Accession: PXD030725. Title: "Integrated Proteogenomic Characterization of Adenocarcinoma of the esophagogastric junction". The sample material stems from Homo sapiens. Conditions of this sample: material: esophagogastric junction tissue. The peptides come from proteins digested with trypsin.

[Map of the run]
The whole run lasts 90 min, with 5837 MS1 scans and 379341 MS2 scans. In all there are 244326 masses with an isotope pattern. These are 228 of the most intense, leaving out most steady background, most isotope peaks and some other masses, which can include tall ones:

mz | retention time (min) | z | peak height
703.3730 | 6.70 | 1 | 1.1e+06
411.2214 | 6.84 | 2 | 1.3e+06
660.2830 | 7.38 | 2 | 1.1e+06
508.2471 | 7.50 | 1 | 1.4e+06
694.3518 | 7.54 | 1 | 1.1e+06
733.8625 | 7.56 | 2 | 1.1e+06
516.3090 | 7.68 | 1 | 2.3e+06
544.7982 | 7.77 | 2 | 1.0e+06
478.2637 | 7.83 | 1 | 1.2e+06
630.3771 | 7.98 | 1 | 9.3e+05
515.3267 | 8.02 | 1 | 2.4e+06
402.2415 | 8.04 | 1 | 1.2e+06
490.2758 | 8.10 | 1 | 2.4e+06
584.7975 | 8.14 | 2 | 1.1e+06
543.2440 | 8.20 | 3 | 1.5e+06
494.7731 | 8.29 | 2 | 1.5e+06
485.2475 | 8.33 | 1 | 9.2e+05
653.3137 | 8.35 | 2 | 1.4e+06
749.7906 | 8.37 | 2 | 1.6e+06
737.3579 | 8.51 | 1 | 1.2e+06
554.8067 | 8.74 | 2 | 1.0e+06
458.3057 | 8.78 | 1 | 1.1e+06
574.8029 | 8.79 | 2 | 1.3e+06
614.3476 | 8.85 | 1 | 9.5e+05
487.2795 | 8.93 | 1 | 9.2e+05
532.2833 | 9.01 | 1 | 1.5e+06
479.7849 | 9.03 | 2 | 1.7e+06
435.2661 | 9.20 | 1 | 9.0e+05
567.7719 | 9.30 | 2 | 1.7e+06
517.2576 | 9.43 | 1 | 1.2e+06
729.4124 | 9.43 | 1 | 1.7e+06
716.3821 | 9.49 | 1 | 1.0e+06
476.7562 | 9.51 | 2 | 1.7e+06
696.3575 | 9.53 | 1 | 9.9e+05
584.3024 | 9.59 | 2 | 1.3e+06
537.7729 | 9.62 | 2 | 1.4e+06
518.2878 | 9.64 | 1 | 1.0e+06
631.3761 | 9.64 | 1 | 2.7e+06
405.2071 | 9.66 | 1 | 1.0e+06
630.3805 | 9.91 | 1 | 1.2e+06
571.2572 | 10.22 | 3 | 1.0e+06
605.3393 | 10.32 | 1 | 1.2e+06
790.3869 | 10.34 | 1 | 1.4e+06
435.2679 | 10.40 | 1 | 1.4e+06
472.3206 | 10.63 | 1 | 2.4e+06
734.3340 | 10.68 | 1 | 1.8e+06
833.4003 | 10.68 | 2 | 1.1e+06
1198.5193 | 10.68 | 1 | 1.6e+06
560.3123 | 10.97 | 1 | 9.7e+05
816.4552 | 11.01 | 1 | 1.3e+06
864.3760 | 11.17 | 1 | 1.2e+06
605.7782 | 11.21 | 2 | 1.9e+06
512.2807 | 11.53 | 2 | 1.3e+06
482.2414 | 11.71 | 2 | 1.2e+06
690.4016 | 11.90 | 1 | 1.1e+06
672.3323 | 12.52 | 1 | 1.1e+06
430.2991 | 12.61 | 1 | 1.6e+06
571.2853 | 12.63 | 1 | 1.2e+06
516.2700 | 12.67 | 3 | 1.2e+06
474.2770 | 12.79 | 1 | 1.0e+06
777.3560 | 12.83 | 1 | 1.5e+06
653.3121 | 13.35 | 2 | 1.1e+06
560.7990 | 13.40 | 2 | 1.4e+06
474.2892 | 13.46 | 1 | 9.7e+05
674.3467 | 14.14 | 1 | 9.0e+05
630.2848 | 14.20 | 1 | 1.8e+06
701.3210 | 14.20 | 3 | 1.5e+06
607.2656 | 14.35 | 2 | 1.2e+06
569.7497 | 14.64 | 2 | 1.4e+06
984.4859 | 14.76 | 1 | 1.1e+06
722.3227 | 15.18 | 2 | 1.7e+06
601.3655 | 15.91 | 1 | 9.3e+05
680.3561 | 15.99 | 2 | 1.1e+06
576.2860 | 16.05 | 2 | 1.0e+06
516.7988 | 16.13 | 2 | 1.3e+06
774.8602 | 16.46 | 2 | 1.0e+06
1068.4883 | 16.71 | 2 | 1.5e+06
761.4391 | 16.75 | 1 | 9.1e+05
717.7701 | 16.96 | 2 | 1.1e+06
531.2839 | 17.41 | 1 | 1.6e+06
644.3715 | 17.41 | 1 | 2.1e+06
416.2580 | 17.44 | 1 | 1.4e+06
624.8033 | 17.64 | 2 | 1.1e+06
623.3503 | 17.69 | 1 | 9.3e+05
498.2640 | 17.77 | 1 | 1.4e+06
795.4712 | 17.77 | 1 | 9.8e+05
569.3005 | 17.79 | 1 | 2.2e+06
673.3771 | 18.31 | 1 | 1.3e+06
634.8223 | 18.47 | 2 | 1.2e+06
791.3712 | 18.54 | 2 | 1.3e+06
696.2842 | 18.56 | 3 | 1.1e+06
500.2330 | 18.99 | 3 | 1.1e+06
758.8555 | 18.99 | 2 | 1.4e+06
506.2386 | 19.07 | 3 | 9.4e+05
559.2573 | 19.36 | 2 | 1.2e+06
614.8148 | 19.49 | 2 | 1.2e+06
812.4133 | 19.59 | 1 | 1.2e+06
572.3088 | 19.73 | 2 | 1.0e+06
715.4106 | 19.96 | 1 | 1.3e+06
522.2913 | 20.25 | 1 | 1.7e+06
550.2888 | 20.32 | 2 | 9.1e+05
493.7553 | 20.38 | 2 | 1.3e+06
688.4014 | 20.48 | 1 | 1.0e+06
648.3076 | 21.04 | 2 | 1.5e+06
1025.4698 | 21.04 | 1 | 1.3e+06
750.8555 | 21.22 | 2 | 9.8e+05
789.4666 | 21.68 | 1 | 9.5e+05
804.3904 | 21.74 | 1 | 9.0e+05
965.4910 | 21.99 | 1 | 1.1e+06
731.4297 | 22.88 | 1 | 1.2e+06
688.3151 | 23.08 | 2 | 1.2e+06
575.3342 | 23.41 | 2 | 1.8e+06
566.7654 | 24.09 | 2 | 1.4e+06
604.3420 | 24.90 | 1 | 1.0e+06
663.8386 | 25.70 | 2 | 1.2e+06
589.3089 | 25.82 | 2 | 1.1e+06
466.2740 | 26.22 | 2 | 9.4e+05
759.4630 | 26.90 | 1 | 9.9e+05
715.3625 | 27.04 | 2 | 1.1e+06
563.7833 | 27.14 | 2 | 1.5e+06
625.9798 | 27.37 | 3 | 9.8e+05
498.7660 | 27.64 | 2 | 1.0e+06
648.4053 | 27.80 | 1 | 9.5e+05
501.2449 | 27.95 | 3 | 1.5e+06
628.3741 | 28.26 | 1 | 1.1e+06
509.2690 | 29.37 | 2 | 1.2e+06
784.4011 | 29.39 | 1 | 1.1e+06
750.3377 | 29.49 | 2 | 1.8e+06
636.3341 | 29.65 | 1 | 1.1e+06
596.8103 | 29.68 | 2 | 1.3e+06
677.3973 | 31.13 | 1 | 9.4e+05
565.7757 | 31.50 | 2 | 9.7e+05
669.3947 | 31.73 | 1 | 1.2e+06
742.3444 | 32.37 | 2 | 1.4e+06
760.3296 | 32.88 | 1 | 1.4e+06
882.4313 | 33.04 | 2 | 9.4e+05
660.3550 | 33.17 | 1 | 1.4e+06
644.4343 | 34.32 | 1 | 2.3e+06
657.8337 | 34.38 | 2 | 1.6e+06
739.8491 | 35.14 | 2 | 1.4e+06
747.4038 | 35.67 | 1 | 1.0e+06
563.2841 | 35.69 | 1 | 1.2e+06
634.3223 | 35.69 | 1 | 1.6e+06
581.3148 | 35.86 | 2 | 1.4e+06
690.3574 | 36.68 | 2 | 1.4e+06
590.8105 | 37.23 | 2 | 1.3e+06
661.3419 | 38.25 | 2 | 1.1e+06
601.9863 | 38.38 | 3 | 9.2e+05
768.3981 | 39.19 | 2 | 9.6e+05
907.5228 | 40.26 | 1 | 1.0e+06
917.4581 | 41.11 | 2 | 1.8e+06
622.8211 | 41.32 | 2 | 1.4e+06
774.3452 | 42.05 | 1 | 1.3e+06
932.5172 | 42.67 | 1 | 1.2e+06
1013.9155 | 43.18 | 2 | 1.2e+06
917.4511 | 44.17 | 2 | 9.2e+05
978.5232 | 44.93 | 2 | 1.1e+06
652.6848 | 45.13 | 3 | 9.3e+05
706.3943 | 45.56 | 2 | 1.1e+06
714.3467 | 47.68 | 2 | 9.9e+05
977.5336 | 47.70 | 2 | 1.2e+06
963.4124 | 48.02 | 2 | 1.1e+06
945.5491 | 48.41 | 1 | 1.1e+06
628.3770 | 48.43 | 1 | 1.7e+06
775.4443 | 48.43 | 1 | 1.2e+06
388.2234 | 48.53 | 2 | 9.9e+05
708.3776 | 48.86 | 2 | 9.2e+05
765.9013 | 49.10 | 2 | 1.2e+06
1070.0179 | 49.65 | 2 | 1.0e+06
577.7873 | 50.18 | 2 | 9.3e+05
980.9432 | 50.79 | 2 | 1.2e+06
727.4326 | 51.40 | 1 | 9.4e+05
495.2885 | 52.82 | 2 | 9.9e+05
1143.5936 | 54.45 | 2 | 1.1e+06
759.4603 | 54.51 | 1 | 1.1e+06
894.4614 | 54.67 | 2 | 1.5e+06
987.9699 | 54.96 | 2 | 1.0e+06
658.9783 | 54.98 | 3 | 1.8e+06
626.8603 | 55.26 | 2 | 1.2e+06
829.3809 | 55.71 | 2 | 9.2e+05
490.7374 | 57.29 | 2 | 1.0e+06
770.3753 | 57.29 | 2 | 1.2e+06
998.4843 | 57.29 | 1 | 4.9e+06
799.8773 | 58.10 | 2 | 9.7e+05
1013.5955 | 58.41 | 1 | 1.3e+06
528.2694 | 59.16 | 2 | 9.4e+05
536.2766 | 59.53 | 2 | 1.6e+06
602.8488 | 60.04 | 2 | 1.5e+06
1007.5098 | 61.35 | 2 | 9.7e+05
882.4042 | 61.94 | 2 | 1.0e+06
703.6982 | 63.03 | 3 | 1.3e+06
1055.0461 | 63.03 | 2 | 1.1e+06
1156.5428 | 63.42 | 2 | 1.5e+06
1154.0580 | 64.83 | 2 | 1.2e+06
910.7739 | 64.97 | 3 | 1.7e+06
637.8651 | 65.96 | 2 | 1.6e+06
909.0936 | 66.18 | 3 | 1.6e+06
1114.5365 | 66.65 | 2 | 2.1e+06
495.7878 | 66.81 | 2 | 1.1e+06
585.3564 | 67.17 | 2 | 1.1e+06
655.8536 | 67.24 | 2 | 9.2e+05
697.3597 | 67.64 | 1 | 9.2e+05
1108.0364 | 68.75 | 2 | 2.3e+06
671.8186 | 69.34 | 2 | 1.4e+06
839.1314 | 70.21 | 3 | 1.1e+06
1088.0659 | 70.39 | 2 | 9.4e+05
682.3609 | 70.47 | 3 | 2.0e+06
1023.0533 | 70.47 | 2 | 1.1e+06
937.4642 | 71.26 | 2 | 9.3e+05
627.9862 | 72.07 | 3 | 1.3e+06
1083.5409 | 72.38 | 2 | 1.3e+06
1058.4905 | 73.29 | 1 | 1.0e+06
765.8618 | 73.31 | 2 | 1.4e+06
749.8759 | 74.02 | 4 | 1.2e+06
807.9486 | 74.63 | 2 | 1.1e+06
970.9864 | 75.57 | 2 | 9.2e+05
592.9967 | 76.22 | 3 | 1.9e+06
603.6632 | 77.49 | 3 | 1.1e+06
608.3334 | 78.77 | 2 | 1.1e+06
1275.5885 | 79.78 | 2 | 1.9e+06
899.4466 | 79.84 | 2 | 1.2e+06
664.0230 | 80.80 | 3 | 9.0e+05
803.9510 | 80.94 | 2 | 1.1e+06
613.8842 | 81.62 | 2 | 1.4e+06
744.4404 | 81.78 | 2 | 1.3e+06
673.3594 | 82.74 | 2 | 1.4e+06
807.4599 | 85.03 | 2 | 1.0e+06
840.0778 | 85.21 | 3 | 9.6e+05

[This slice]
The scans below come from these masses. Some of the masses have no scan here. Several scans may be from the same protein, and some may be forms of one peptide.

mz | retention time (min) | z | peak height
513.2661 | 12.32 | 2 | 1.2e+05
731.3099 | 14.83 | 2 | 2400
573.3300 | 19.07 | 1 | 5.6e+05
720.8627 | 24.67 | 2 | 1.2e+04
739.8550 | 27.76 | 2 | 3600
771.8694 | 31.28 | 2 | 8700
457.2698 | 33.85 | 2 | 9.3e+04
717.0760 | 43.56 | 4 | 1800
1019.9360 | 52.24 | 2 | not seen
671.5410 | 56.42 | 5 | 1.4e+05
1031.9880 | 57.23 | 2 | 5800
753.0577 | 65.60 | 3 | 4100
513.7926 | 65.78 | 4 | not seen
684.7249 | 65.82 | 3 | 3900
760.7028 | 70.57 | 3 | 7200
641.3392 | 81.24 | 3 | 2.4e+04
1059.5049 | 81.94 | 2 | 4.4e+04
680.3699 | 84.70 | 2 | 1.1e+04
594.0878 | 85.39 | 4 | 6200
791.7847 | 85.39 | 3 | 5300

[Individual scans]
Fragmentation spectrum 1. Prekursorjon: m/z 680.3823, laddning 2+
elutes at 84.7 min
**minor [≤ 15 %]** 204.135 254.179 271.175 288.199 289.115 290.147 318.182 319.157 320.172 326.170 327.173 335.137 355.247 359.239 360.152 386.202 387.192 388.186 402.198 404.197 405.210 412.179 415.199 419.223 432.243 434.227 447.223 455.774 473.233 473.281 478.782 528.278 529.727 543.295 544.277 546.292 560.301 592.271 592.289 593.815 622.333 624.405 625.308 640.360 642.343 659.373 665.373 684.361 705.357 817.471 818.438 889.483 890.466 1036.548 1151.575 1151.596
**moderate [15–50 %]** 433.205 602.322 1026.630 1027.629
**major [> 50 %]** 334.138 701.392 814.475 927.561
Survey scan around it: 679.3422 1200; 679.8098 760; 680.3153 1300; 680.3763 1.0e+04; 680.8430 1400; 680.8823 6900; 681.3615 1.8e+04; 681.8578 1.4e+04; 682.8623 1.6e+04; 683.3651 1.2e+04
Interpreted peaks: 271.175: y2-NH3, 288.199: y2, 318.182: internal AFV, 334.138: b3, 359.239: y3, 405.210: a4, 415.199: b4-H2O, 433.205: b4, 455.774: y8-NH3^2+, 473.281: y4, 528.278: b5-H2O, 546.292: b5, 602.322: y5, 659.373: b6, 684.361: y6-NH3, 701.392: y6, 814.475: y7, 927.561: y8, 1026.630: y9, 1027.629: y9 isotope
Best hit: DAFVILVENALR
Confidence: confident, 99%
Protein: Choline transporter-like protein 1 (SLC44A1, Q8WWI5)

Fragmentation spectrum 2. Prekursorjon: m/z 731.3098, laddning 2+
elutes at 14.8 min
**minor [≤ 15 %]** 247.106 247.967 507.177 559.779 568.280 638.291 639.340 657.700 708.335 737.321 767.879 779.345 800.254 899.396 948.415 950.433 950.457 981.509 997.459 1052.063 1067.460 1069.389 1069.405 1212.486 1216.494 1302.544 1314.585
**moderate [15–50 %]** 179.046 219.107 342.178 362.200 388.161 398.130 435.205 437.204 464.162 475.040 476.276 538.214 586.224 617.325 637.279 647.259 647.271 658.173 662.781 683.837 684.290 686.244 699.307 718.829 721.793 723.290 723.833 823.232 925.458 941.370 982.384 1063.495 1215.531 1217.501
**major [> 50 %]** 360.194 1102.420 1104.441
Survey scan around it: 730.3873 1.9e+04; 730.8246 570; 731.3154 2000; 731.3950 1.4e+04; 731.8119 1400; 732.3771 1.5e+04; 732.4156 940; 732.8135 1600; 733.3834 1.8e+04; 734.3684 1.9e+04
Interpreted peaks: 342.178: b3-H2O, 360.194: b3, 435.205: y3, 647.271: y5-NH3, 779.345: y6, 1102.420: y8, 1215.531: y9, 1314.585: y10
Best hit: M(ox)VIYC(cam)DQTC(cam)QK
Confidence: confident, 98%
Protein: Ankyrin repeat and MYND domain-containing protein 2 (ANKMY2, Q8IV38)

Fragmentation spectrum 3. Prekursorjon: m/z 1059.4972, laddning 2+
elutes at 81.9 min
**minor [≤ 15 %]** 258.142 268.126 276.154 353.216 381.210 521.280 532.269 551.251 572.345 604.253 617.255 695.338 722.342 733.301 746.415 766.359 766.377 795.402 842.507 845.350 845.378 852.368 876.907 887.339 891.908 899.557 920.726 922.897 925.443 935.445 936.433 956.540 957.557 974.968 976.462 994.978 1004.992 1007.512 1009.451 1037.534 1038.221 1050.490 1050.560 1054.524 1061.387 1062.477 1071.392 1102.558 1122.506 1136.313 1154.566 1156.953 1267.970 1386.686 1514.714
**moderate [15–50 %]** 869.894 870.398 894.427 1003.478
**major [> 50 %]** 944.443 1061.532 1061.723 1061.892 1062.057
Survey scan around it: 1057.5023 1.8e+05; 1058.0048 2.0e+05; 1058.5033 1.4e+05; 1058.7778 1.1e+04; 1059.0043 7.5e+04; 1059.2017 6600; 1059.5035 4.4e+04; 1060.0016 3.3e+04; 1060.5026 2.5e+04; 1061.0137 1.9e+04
Interpreted peaks: 258.142: y2-H2O, 276.154: y2, 604.253: b5, 733.301: b6, 795.402: y6, 935.445: y15-H2O^2+, 944.443: y15^2+, 1037.534: y8, 1050.490: prec-H2O^2+, 1514.714: y12
Best hit: TEPFEENSFLEQFMIEK
Confidence: fairly confident, 90%
Protein: Non-homologous end-joining factor 1 (NHEJ1, Q9H9Q4)

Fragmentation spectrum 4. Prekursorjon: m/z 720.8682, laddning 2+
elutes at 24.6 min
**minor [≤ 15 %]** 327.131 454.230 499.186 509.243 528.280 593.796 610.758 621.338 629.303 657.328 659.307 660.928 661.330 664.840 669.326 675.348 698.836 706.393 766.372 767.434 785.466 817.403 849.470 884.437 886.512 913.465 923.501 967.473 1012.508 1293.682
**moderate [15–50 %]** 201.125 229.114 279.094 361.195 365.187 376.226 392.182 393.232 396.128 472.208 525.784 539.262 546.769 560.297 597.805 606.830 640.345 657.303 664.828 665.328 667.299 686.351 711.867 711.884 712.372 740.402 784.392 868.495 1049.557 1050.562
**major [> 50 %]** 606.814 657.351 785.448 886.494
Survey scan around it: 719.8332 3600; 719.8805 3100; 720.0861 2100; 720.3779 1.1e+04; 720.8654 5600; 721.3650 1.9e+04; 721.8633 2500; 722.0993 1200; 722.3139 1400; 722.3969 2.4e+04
Interpreted peaks: 201.125: a2, 229.114: b2, 279.094: internal DY, 327.131: internal YY, 392.182: b3, 393.232: y7^2+, 560.297: y5, 597.805: y10-H2O^2+, 606.814: y10^2+, 657.351: y6, 711.867: prec-H2O^2+, 712.372: prec-NH3^2+, 766.372: b6-H2O, 767.434: y7-H2O, 784.392: b6, 785.448: y7, 868.495: y8-H2O, 886.494: y8, 1049.557: y9, 1050.562: y9 isotope
Best hit: LDYYTKPQGLDK
Confidence: confident, 99%
Protein: Ankyrin repeat and MYND domain-containing protein 2 (ANKMY2, Q8IV38)

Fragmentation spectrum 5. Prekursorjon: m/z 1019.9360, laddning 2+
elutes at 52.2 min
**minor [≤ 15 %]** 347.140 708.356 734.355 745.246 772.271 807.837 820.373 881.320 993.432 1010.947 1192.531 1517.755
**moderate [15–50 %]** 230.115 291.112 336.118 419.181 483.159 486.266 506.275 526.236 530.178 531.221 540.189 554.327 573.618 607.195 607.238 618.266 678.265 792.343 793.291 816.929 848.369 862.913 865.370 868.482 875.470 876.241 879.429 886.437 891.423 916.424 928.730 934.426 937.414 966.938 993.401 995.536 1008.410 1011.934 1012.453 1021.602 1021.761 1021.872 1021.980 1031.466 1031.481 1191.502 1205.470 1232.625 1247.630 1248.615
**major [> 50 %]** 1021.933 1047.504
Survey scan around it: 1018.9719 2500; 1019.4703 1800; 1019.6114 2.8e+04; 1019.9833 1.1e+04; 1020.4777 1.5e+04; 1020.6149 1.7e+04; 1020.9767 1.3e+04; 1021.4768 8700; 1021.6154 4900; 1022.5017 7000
Interpreted peaks: 347.140: b4, 678.265: b7, 792.343: y6, 820.373: a9, 848.369: b9, 916.424: y8-H2O, 934.426: y8, 1008.410: b10, 1010.947: prec-H2O^2+, 1031.481: y9, 1191.502: y10
Best hit: SGAMEMAGLC(cam)PAAC(cam)MQTPR
Confidence: fairly confident, 90%
Protein: FAST kinase domain-containing protein 5, mitochondrial (FASTKD5, Q7L8L6)

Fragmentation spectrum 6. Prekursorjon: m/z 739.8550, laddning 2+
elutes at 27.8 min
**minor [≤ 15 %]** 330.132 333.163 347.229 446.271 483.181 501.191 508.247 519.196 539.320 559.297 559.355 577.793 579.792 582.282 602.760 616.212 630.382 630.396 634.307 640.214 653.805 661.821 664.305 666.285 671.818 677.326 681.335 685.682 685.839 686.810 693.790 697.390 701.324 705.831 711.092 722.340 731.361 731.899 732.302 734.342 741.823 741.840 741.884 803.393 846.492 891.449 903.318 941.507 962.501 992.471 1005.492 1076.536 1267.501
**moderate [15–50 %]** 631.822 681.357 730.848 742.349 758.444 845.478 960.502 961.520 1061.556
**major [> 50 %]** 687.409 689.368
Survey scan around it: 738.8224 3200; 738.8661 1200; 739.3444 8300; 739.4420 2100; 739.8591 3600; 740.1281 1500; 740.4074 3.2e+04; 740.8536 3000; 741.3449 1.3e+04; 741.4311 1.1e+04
Interpreted peaks: 446.271: y4, 501.191: b5-H2O, 519.196: b5, 559.355: y5, 579.792: y12-NH3^2+, 616.212: b6-H2O, 630.396: y6, 631.822: y13^2+, 687.409: y7, 730.848: prec-H2O^2+, 758.444: y8, 845.478: y9, 903.318: b10-NH3, 960.502: y10, 1061.556: y11
Best hit: ESSNTDSAGALGTLR
Confidence: confident, 99%
Protein: Nitric oxide synthase 3 (NOS3, P29474)

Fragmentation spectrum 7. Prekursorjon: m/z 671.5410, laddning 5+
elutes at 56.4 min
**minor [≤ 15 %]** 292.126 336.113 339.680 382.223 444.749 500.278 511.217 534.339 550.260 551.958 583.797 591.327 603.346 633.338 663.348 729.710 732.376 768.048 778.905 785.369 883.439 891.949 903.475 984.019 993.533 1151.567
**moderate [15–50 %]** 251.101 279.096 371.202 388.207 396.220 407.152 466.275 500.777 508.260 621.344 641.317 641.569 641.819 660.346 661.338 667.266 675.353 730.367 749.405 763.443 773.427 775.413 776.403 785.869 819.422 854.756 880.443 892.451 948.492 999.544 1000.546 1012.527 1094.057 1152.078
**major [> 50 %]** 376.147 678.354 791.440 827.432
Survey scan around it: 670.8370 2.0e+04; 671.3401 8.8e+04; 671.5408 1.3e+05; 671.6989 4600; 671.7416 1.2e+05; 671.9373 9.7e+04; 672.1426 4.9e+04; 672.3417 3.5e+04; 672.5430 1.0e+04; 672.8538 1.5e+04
Interpreted peaks: no assignments
Best hit: unassigned

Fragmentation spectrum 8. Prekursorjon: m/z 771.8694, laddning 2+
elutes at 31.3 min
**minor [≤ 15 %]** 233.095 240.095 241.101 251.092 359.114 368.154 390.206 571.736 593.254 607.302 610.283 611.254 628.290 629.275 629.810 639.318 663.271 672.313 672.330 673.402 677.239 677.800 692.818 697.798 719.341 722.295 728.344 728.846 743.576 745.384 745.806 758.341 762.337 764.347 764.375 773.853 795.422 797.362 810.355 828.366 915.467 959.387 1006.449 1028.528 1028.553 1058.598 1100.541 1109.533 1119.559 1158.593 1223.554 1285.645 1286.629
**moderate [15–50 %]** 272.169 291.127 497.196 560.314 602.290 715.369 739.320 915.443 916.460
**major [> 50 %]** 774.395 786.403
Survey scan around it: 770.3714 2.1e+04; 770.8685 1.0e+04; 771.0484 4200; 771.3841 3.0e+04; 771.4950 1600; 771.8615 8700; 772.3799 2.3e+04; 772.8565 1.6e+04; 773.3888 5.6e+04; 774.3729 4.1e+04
Interpreted peaks: 240.095: b2-H2O, 272.169: y2, 368.154: b3-H2O, 497.196: b4-H2O, 602.290: y5, 610.283: b5-H2O, 611.254: b5-NH3, 628.290: b5, 715.369: y6, 739.320: b6-H2O, 786.403: y7, 810.355: b7-H2O, 828.366: b7, 915.443: y8, 1028.528: y9, 1285.645: y11
Best hit: EQQELEALSQDPR
Confidence: confident, 99%
Protein: Nitric oxide synthase 3 (NOS3, P29474)

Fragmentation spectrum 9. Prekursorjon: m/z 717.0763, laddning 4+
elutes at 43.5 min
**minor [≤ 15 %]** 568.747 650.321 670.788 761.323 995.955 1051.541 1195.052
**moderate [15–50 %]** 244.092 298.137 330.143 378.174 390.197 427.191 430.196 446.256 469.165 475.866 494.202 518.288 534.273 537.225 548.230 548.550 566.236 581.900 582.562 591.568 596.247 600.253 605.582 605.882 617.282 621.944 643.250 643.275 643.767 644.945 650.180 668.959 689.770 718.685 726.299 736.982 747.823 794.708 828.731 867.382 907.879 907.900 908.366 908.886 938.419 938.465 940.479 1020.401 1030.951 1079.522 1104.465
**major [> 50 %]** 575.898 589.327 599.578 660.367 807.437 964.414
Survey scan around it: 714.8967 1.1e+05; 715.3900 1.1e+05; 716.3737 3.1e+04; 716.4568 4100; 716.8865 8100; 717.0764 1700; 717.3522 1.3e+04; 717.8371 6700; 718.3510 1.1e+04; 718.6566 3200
Interpreted peaks: 244.092: internal GAD, 518.288: y5, 548.230: b14^3+, 581.900: b15^3+, 589.327: y6, 605.582: b16^3+, 643.250: b11^2+, 643.275: b17^3+, 660.367: y7, 807.437: y8, 867.382: y23^3+, 907.879: b16^2+, 938.465: y9, 964.414: b17^2+, 1051.541: y10
Best hit: HGADVNC(cam)HQHEHGYTALMFAALSGNK
Confidence: fairly confident, 90%
Protein: Ankyrin repeat and MYND domain-containing protein 2 (ANKMY2, Q8IV38)

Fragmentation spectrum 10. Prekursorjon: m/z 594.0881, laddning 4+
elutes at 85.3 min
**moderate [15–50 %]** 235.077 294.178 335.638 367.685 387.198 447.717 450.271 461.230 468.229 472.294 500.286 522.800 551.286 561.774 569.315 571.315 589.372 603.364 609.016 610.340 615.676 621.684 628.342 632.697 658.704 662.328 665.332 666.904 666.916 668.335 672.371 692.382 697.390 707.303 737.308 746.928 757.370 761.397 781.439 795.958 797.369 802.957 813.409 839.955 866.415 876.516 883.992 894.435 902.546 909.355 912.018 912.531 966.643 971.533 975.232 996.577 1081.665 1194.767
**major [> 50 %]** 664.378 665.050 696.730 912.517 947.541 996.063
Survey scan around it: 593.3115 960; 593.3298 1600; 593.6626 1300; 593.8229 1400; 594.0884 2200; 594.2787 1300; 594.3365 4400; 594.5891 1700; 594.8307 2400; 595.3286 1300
Interpreted peaks: 500.286: internal PAAFL, 522.800: y18^4+, 589.372: y10-NH3^2+, 664.378: y17^3+, 696.730: y18^3+, 802.957: y13^2+, 912.018: y15^2+, 912.517: y15^2+ isotope, 947.541: y16^2+, 966.643: y8, 996.063: y17^2+, 1081.665: y9, 1194.767: y10
Best hit: LTAPPAAFLC(cam)HLDNLLRPLLK
Confidence: fairly confident, 90%
Protein: Non-homologous end-joining factor 1 (NHEJ1, Q9H9Q4)

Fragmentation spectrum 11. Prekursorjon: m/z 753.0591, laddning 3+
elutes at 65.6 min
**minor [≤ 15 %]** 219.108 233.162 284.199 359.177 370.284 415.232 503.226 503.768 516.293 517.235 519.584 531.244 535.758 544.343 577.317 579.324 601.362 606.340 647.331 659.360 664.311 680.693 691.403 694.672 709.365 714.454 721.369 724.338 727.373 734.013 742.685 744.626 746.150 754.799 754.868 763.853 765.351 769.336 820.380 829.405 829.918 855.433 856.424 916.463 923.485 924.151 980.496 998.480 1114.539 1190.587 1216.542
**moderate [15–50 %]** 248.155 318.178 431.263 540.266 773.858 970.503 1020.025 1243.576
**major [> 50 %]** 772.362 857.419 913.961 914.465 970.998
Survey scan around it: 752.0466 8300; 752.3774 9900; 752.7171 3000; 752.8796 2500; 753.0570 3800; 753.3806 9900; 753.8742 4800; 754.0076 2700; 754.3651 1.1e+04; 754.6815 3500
Interpreted peaks: 318.178: b3, 431.263: b4, 540.266: y4, 544.343: b5, 601.362: b6, 647.331: y17^3+, 714.454: b7, 763.853: y13-NH3^2+, 772.362: y13^2+, 820.380: y14-NH3^2+, 857.419: y15^2+, 913.961: y16^2+, 914.465: y16^2+ isotope, 970.503: y17^2+, 998.480: y8, 1020.025: y18^2+
Best hit: AFVILGIPHSHSMLDVYETK
Confidence: fairly confident, 90%
Protein: FAST kinase domain-containing protein 5, mitochondrial (FASTKD5, Q7L8L6)

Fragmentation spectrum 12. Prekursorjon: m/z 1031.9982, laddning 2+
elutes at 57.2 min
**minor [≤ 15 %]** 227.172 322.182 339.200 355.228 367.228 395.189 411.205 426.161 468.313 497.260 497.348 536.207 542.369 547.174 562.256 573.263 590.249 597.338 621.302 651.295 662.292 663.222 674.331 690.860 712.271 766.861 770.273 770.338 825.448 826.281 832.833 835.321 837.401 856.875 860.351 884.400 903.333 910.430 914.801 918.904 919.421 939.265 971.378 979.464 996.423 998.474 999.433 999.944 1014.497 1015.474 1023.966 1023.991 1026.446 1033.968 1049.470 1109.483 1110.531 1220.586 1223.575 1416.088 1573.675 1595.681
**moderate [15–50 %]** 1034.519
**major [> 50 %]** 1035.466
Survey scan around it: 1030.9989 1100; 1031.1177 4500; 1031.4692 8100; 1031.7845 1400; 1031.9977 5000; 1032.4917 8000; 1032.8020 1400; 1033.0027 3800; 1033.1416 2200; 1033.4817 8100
Interpreted peaks: 227.172: b2, 322.182: y2, 355.228: b3, 468.313: b4, 651.295: y5, 825.448: b8, 918.904: y16^2+, 996.423: y8, 1109.483: y9, 1595.681: y14
Best hit: LLQLGQGDELC(cam)GQEEAFR
Confidence: fairly confident, 90%
Protein: Nitric oxide synthase 3 (NOS3, P29474)

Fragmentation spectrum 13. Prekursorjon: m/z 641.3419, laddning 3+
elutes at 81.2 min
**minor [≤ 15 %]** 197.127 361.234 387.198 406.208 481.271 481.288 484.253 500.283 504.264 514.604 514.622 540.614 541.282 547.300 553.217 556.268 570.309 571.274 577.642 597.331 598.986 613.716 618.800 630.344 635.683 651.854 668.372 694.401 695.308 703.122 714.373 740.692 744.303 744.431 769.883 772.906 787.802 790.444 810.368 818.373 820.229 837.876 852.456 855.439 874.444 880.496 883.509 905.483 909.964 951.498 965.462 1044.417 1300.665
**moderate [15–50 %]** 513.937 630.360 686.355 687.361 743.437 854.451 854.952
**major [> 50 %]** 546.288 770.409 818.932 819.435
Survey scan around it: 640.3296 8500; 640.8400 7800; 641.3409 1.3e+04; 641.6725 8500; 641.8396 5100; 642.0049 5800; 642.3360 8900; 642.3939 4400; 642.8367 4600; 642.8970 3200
Against scan 10, the neutral mass is about 451.32 Da lighter. Shifted by that mass, divided by the ion's charge: scan 10's y9 to 630.360 (y5 here), y10 to 743.437 (y6 here), y15^2+ to 686.355 (y11^2+ here), y17^2+ to 770.409 (y13^2+ here), y18^3+ to 546.288 (y14^3+ here).
Interpreted peaks: 197.127: b2-H2O, 387.198: internal PAAF, 484.253: internal PPAAF, 500.283: internal PAAFL, 546.288: y14^3+, 630.360: y5, 635.683: prec-NH3^3+, 686.355: y11^2+, 743.437: y6, 770.409: y13^2+, 818.932: y14^2+, 819.435: y14^2+ isotope, 854.451: y15^2+, 854.952: y15^2+ isotope, 880.496: y7, 1300.665: y10
Best hit: LTAPPAAFLC(cam)HLDNLLR
Confidence: confident, 99%
Protein: Non-homologous end-joining factor 1 (NHEJ1, Q9H9Q4)

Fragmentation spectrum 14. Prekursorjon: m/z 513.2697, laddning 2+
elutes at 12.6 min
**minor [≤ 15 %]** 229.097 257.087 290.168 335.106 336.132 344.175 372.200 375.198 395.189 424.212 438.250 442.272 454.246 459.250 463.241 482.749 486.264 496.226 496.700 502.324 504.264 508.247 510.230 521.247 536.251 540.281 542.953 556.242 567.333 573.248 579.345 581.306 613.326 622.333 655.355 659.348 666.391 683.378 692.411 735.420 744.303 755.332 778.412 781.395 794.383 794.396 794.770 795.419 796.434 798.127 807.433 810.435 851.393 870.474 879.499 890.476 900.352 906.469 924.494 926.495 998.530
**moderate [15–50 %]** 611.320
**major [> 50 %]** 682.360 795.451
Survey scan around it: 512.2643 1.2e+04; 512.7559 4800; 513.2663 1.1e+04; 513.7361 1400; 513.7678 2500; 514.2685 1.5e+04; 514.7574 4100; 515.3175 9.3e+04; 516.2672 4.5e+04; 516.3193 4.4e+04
Interpreted peaks: 486.264: b5, 504.264: prec-H2O^2+, 540.281: y4, 611.320: y5, 682.360: y6, 778.412: y7-NH3, 795.451: y7, 906.469: y8-H2O, 924.494: y8
Best hit: TELAAEVHR
Confidence: confident, 98%
Protein: Nitric oxide synthase 3 (NOS3, P29474)

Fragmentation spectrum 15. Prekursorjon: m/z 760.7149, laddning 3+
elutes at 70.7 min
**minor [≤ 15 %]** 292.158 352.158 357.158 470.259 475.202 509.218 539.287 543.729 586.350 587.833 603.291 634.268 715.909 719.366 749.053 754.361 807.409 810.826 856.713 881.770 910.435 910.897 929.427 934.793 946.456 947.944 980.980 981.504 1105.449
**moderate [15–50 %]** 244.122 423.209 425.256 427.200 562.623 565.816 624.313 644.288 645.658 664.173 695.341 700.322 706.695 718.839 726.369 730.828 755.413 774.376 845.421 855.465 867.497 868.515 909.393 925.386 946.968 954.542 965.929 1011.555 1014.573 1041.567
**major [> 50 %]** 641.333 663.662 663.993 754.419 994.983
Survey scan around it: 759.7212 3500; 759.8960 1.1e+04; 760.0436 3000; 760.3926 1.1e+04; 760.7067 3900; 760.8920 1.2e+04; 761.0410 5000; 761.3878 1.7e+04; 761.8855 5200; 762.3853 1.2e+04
Interpreted peaks: 425.256: y3, 624.313: y5-NH3, 641.333: y5, 663.662: y17^3+, 663.993: y17^3+ isotope, 754.419: y6, 867.497: y7, 929.427: b8, 946.456: y16^2+, 954.542: y8, 994.983: y17^2+, 1041.567: y9
Best hit: YKPPNAEEFYSSLISEIHR
Confidence: confident, 99%
Protein: FAST kinase domain-containing protein 5, mitochondrial (FASTKD5, Q7L8L6)

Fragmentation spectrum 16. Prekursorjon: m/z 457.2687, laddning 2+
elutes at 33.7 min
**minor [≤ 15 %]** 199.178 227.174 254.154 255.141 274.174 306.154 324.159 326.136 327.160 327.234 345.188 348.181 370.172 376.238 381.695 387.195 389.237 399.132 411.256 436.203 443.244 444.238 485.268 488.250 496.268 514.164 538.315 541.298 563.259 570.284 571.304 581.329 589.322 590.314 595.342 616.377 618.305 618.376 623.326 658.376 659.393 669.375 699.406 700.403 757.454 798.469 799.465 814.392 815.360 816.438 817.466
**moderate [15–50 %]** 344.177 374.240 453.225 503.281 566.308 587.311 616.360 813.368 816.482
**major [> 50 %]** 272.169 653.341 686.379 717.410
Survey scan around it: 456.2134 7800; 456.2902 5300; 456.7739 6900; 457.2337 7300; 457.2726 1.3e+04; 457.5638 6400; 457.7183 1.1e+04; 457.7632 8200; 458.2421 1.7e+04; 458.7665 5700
Interpreted peaks: no assignments
Best hit: no reliable match

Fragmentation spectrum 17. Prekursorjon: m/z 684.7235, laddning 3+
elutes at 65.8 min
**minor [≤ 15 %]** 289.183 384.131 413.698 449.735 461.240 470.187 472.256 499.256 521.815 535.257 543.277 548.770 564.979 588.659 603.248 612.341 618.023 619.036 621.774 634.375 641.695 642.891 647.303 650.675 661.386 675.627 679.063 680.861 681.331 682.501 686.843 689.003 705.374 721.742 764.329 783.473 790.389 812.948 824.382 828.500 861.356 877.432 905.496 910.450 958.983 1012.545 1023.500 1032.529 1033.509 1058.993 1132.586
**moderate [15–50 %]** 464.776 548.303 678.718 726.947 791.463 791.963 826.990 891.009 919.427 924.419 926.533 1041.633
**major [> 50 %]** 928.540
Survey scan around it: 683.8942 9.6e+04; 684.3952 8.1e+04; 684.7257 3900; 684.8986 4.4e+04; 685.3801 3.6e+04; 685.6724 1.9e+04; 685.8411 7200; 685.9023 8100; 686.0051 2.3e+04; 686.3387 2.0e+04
Interpreted peaks: 464.776: y8^2+, 548.303: y4, 618.023: y17^3+, 661.386: y5, 678.718: prec-H2O^3+, 679.063: prec-NH3^3+, 726.947: y13^2+, 791.463: y14^2+, 791.963: y14^2+ isotope, 812.948: b16-NH3^2+, 826.990: y15^2+, 891.009: y16^2+, 926.533: y17^2+, 928.540: y8, 1041.633: y9
Best hit: LSAQAEGLQLLPGLIHVHR
Confidence: confident, 99%
Protein: Nitric oxide synthase 3 (NOS3, P29474)

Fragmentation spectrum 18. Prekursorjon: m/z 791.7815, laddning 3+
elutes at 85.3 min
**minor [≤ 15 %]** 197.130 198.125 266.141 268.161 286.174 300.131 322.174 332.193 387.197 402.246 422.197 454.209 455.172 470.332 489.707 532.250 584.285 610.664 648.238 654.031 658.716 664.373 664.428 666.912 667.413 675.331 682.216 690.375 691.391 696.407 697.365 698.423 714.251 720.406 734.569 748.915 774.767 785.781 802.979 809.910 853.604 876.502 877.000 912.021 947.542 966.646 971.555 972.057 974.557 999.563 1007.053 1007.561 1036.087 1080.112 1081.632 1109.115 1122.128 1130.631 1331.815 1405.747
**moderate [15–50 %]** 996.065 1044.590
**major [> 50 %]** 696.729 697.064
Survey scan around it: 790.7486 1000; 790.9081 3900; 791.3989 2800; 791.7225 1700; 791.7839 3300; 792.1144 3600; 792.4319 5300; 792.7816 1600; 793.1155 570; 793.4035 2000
The same neutral mass as scan 10, at another charge and at about the same time. The peaks in common include that scan's y8, y15^2+, y16^2+, y17^2+ and y18^3+.
Interpreted peaks: 197.130: b2-H2O, 286.174: b3, 470.332: y4, 696.729: y18^3+, 697.064: y18^3+ isotope, 720.406: y19^3+, 785.781: prec-H2O^3+, 876.502: y14^2+, 877.000: y14^2+ isotope, 912.021: y15^2+, 947.542: y16^2+, 966.646: y8, 996.065: y17^2+, 1036.087: y18-NH3^2+, 1044.590: y18^2+, 1080.112: y19^2+, 1122.128: y20-NH3^2+, 1130.631: y20^2+, 1331.815: y11
Best hit: LTAPPAAFLC(cam)HLDNLLRPLLK
Confidence: confident, 99%
Protein: Non-homologous end-joining factor 1 (NHEJ1, Q9H9Q4)

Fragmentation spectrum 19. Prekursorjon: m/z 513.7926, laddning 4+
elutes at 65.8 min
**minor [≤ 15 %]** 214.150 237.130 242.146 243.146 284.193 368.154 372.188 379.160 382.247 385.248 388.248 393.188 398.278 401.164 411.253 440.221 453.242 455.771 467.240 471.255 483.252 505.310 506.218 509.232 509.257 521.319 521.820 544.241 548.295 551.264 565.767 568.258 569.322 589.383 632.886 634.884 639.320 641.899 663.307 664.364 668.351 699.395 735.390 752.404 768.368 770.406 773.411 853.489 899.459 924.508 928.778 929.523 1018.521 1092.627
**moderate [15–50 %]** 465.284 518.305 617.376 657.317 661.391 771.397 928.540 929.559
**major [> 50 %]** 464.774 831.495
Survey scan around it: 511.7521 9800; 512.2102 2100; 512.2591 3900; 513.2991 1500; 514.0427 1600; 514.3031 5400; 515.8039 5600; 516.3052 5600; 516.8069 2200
The same neutral mass as scan 17, in a different charge state and at about the same time. Recurring here: that scan's y4, y5, y8 and y8^2+.
Interpreted peaks: 411.253: y3, 453.242: b5-H2O, 464.774: y8^2+, 471.255: b5, 518.305: internal PGLIH, 521.319: y9^2+, 548.295: y4, 617.376: internal PGLIHV, 639.320: b7-H2O, 641.899: y11^2+, 657.317: b7, 661.391: y5, 752.404: b8-H2O, 770.406: b8, 831.495: y7, 928.540: y8
Best hit: LSAQAEGLQLLPGLIHVHR
Confidence: confident, 99%
Protein: Nitric oxide synthase 3 (NOS3, P29474)

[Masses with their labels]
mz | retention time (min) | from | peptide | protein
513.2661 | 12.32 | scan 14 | TELAAEVHR | NOS3
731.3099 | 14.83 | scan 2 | M(ox)VIYC(cam)DQTC(cam)QK | ANKMY2
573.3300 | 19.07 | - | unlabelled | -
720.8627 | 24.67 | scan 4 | LDYYTKPQGLDK | ANKMY2
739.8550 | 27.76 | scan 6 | ESSNTDSAGALGTLR | NOS3
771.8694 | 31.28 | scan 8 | EQQELEALSQDPR | NOS3
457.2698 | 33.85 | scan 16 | unlabelled | -
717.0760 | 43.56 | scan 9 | HGADVNC(cam)HQHEHGYTALMFAALSGNK | ANKMY2
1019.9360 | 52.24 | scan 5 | SGAMEMAGLC(cam)PAAC(cam)MQTPR | FASTKD5
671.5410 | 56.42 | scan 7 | unlabelled | -
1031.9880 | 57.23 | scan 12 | LLQLGQGDELC(cam)GQEEAFR | NOS3
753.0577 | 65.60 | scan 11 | AFVILGIPHSHSMLDVYETK | FASTKD5
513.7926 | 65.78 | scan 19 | LSAQAEGLQLLPGLIHVHR | NOS3
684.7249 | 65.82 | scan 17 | LSAQAEGLQLLPGLIHVHR | NOS3
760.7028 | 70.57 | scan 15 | YKPPNAEEFYSSLISEIHR | FASTKD5
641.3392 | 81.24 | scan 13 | LTAPPAAFLC(cam)HLDNLLR | NHEJ1
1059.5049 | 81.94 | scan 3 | TEPFEENSFLEQFMIEK | NHEJ1
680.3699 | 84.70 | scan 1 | DAFVILVENALR | SLC44A1
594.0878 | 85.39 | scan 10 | LTAPPAAFLC(cam)HLDNLLRPLLK | NHEJ1
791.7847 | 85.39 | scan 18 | LTAPPAAFLC(cam)HLDNLLRPLLK | NHEJ1

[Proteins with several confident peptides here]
- Scans 2, 4 and 9: 3 peptides of Ankyrin repeat and MYND domain-containing protein 2 (ANKMY2, Q8IV38). These scans cover residues 68-93, 141-152 and 337-347 of its 441 residues.
- Scans 3, 10, 13 and 18: 3 peptides of Non-homologous end-joining factor 1 (NHEJ1, Q9H9Q4). These scans cover residues 65-85 and 181-197 of its 299 residues.
- Scans 5, 11 and 15: 3 peptides of FAST kinase domain-containing protein 5, mitochondrial (FASTKD5, Q7L8L6). These scans cover residues 212-231, 442-460 and 676-694 of its 764 residues.
- Scans 6, 8, 12, 14, 17 and 19: 5 peptides of Nitric oxide synthase 3 (NOS3, P29474). These scans cover residues 632-646, 679-696, 737-755, 886-898 and 1094-1102 of its 1203 residues.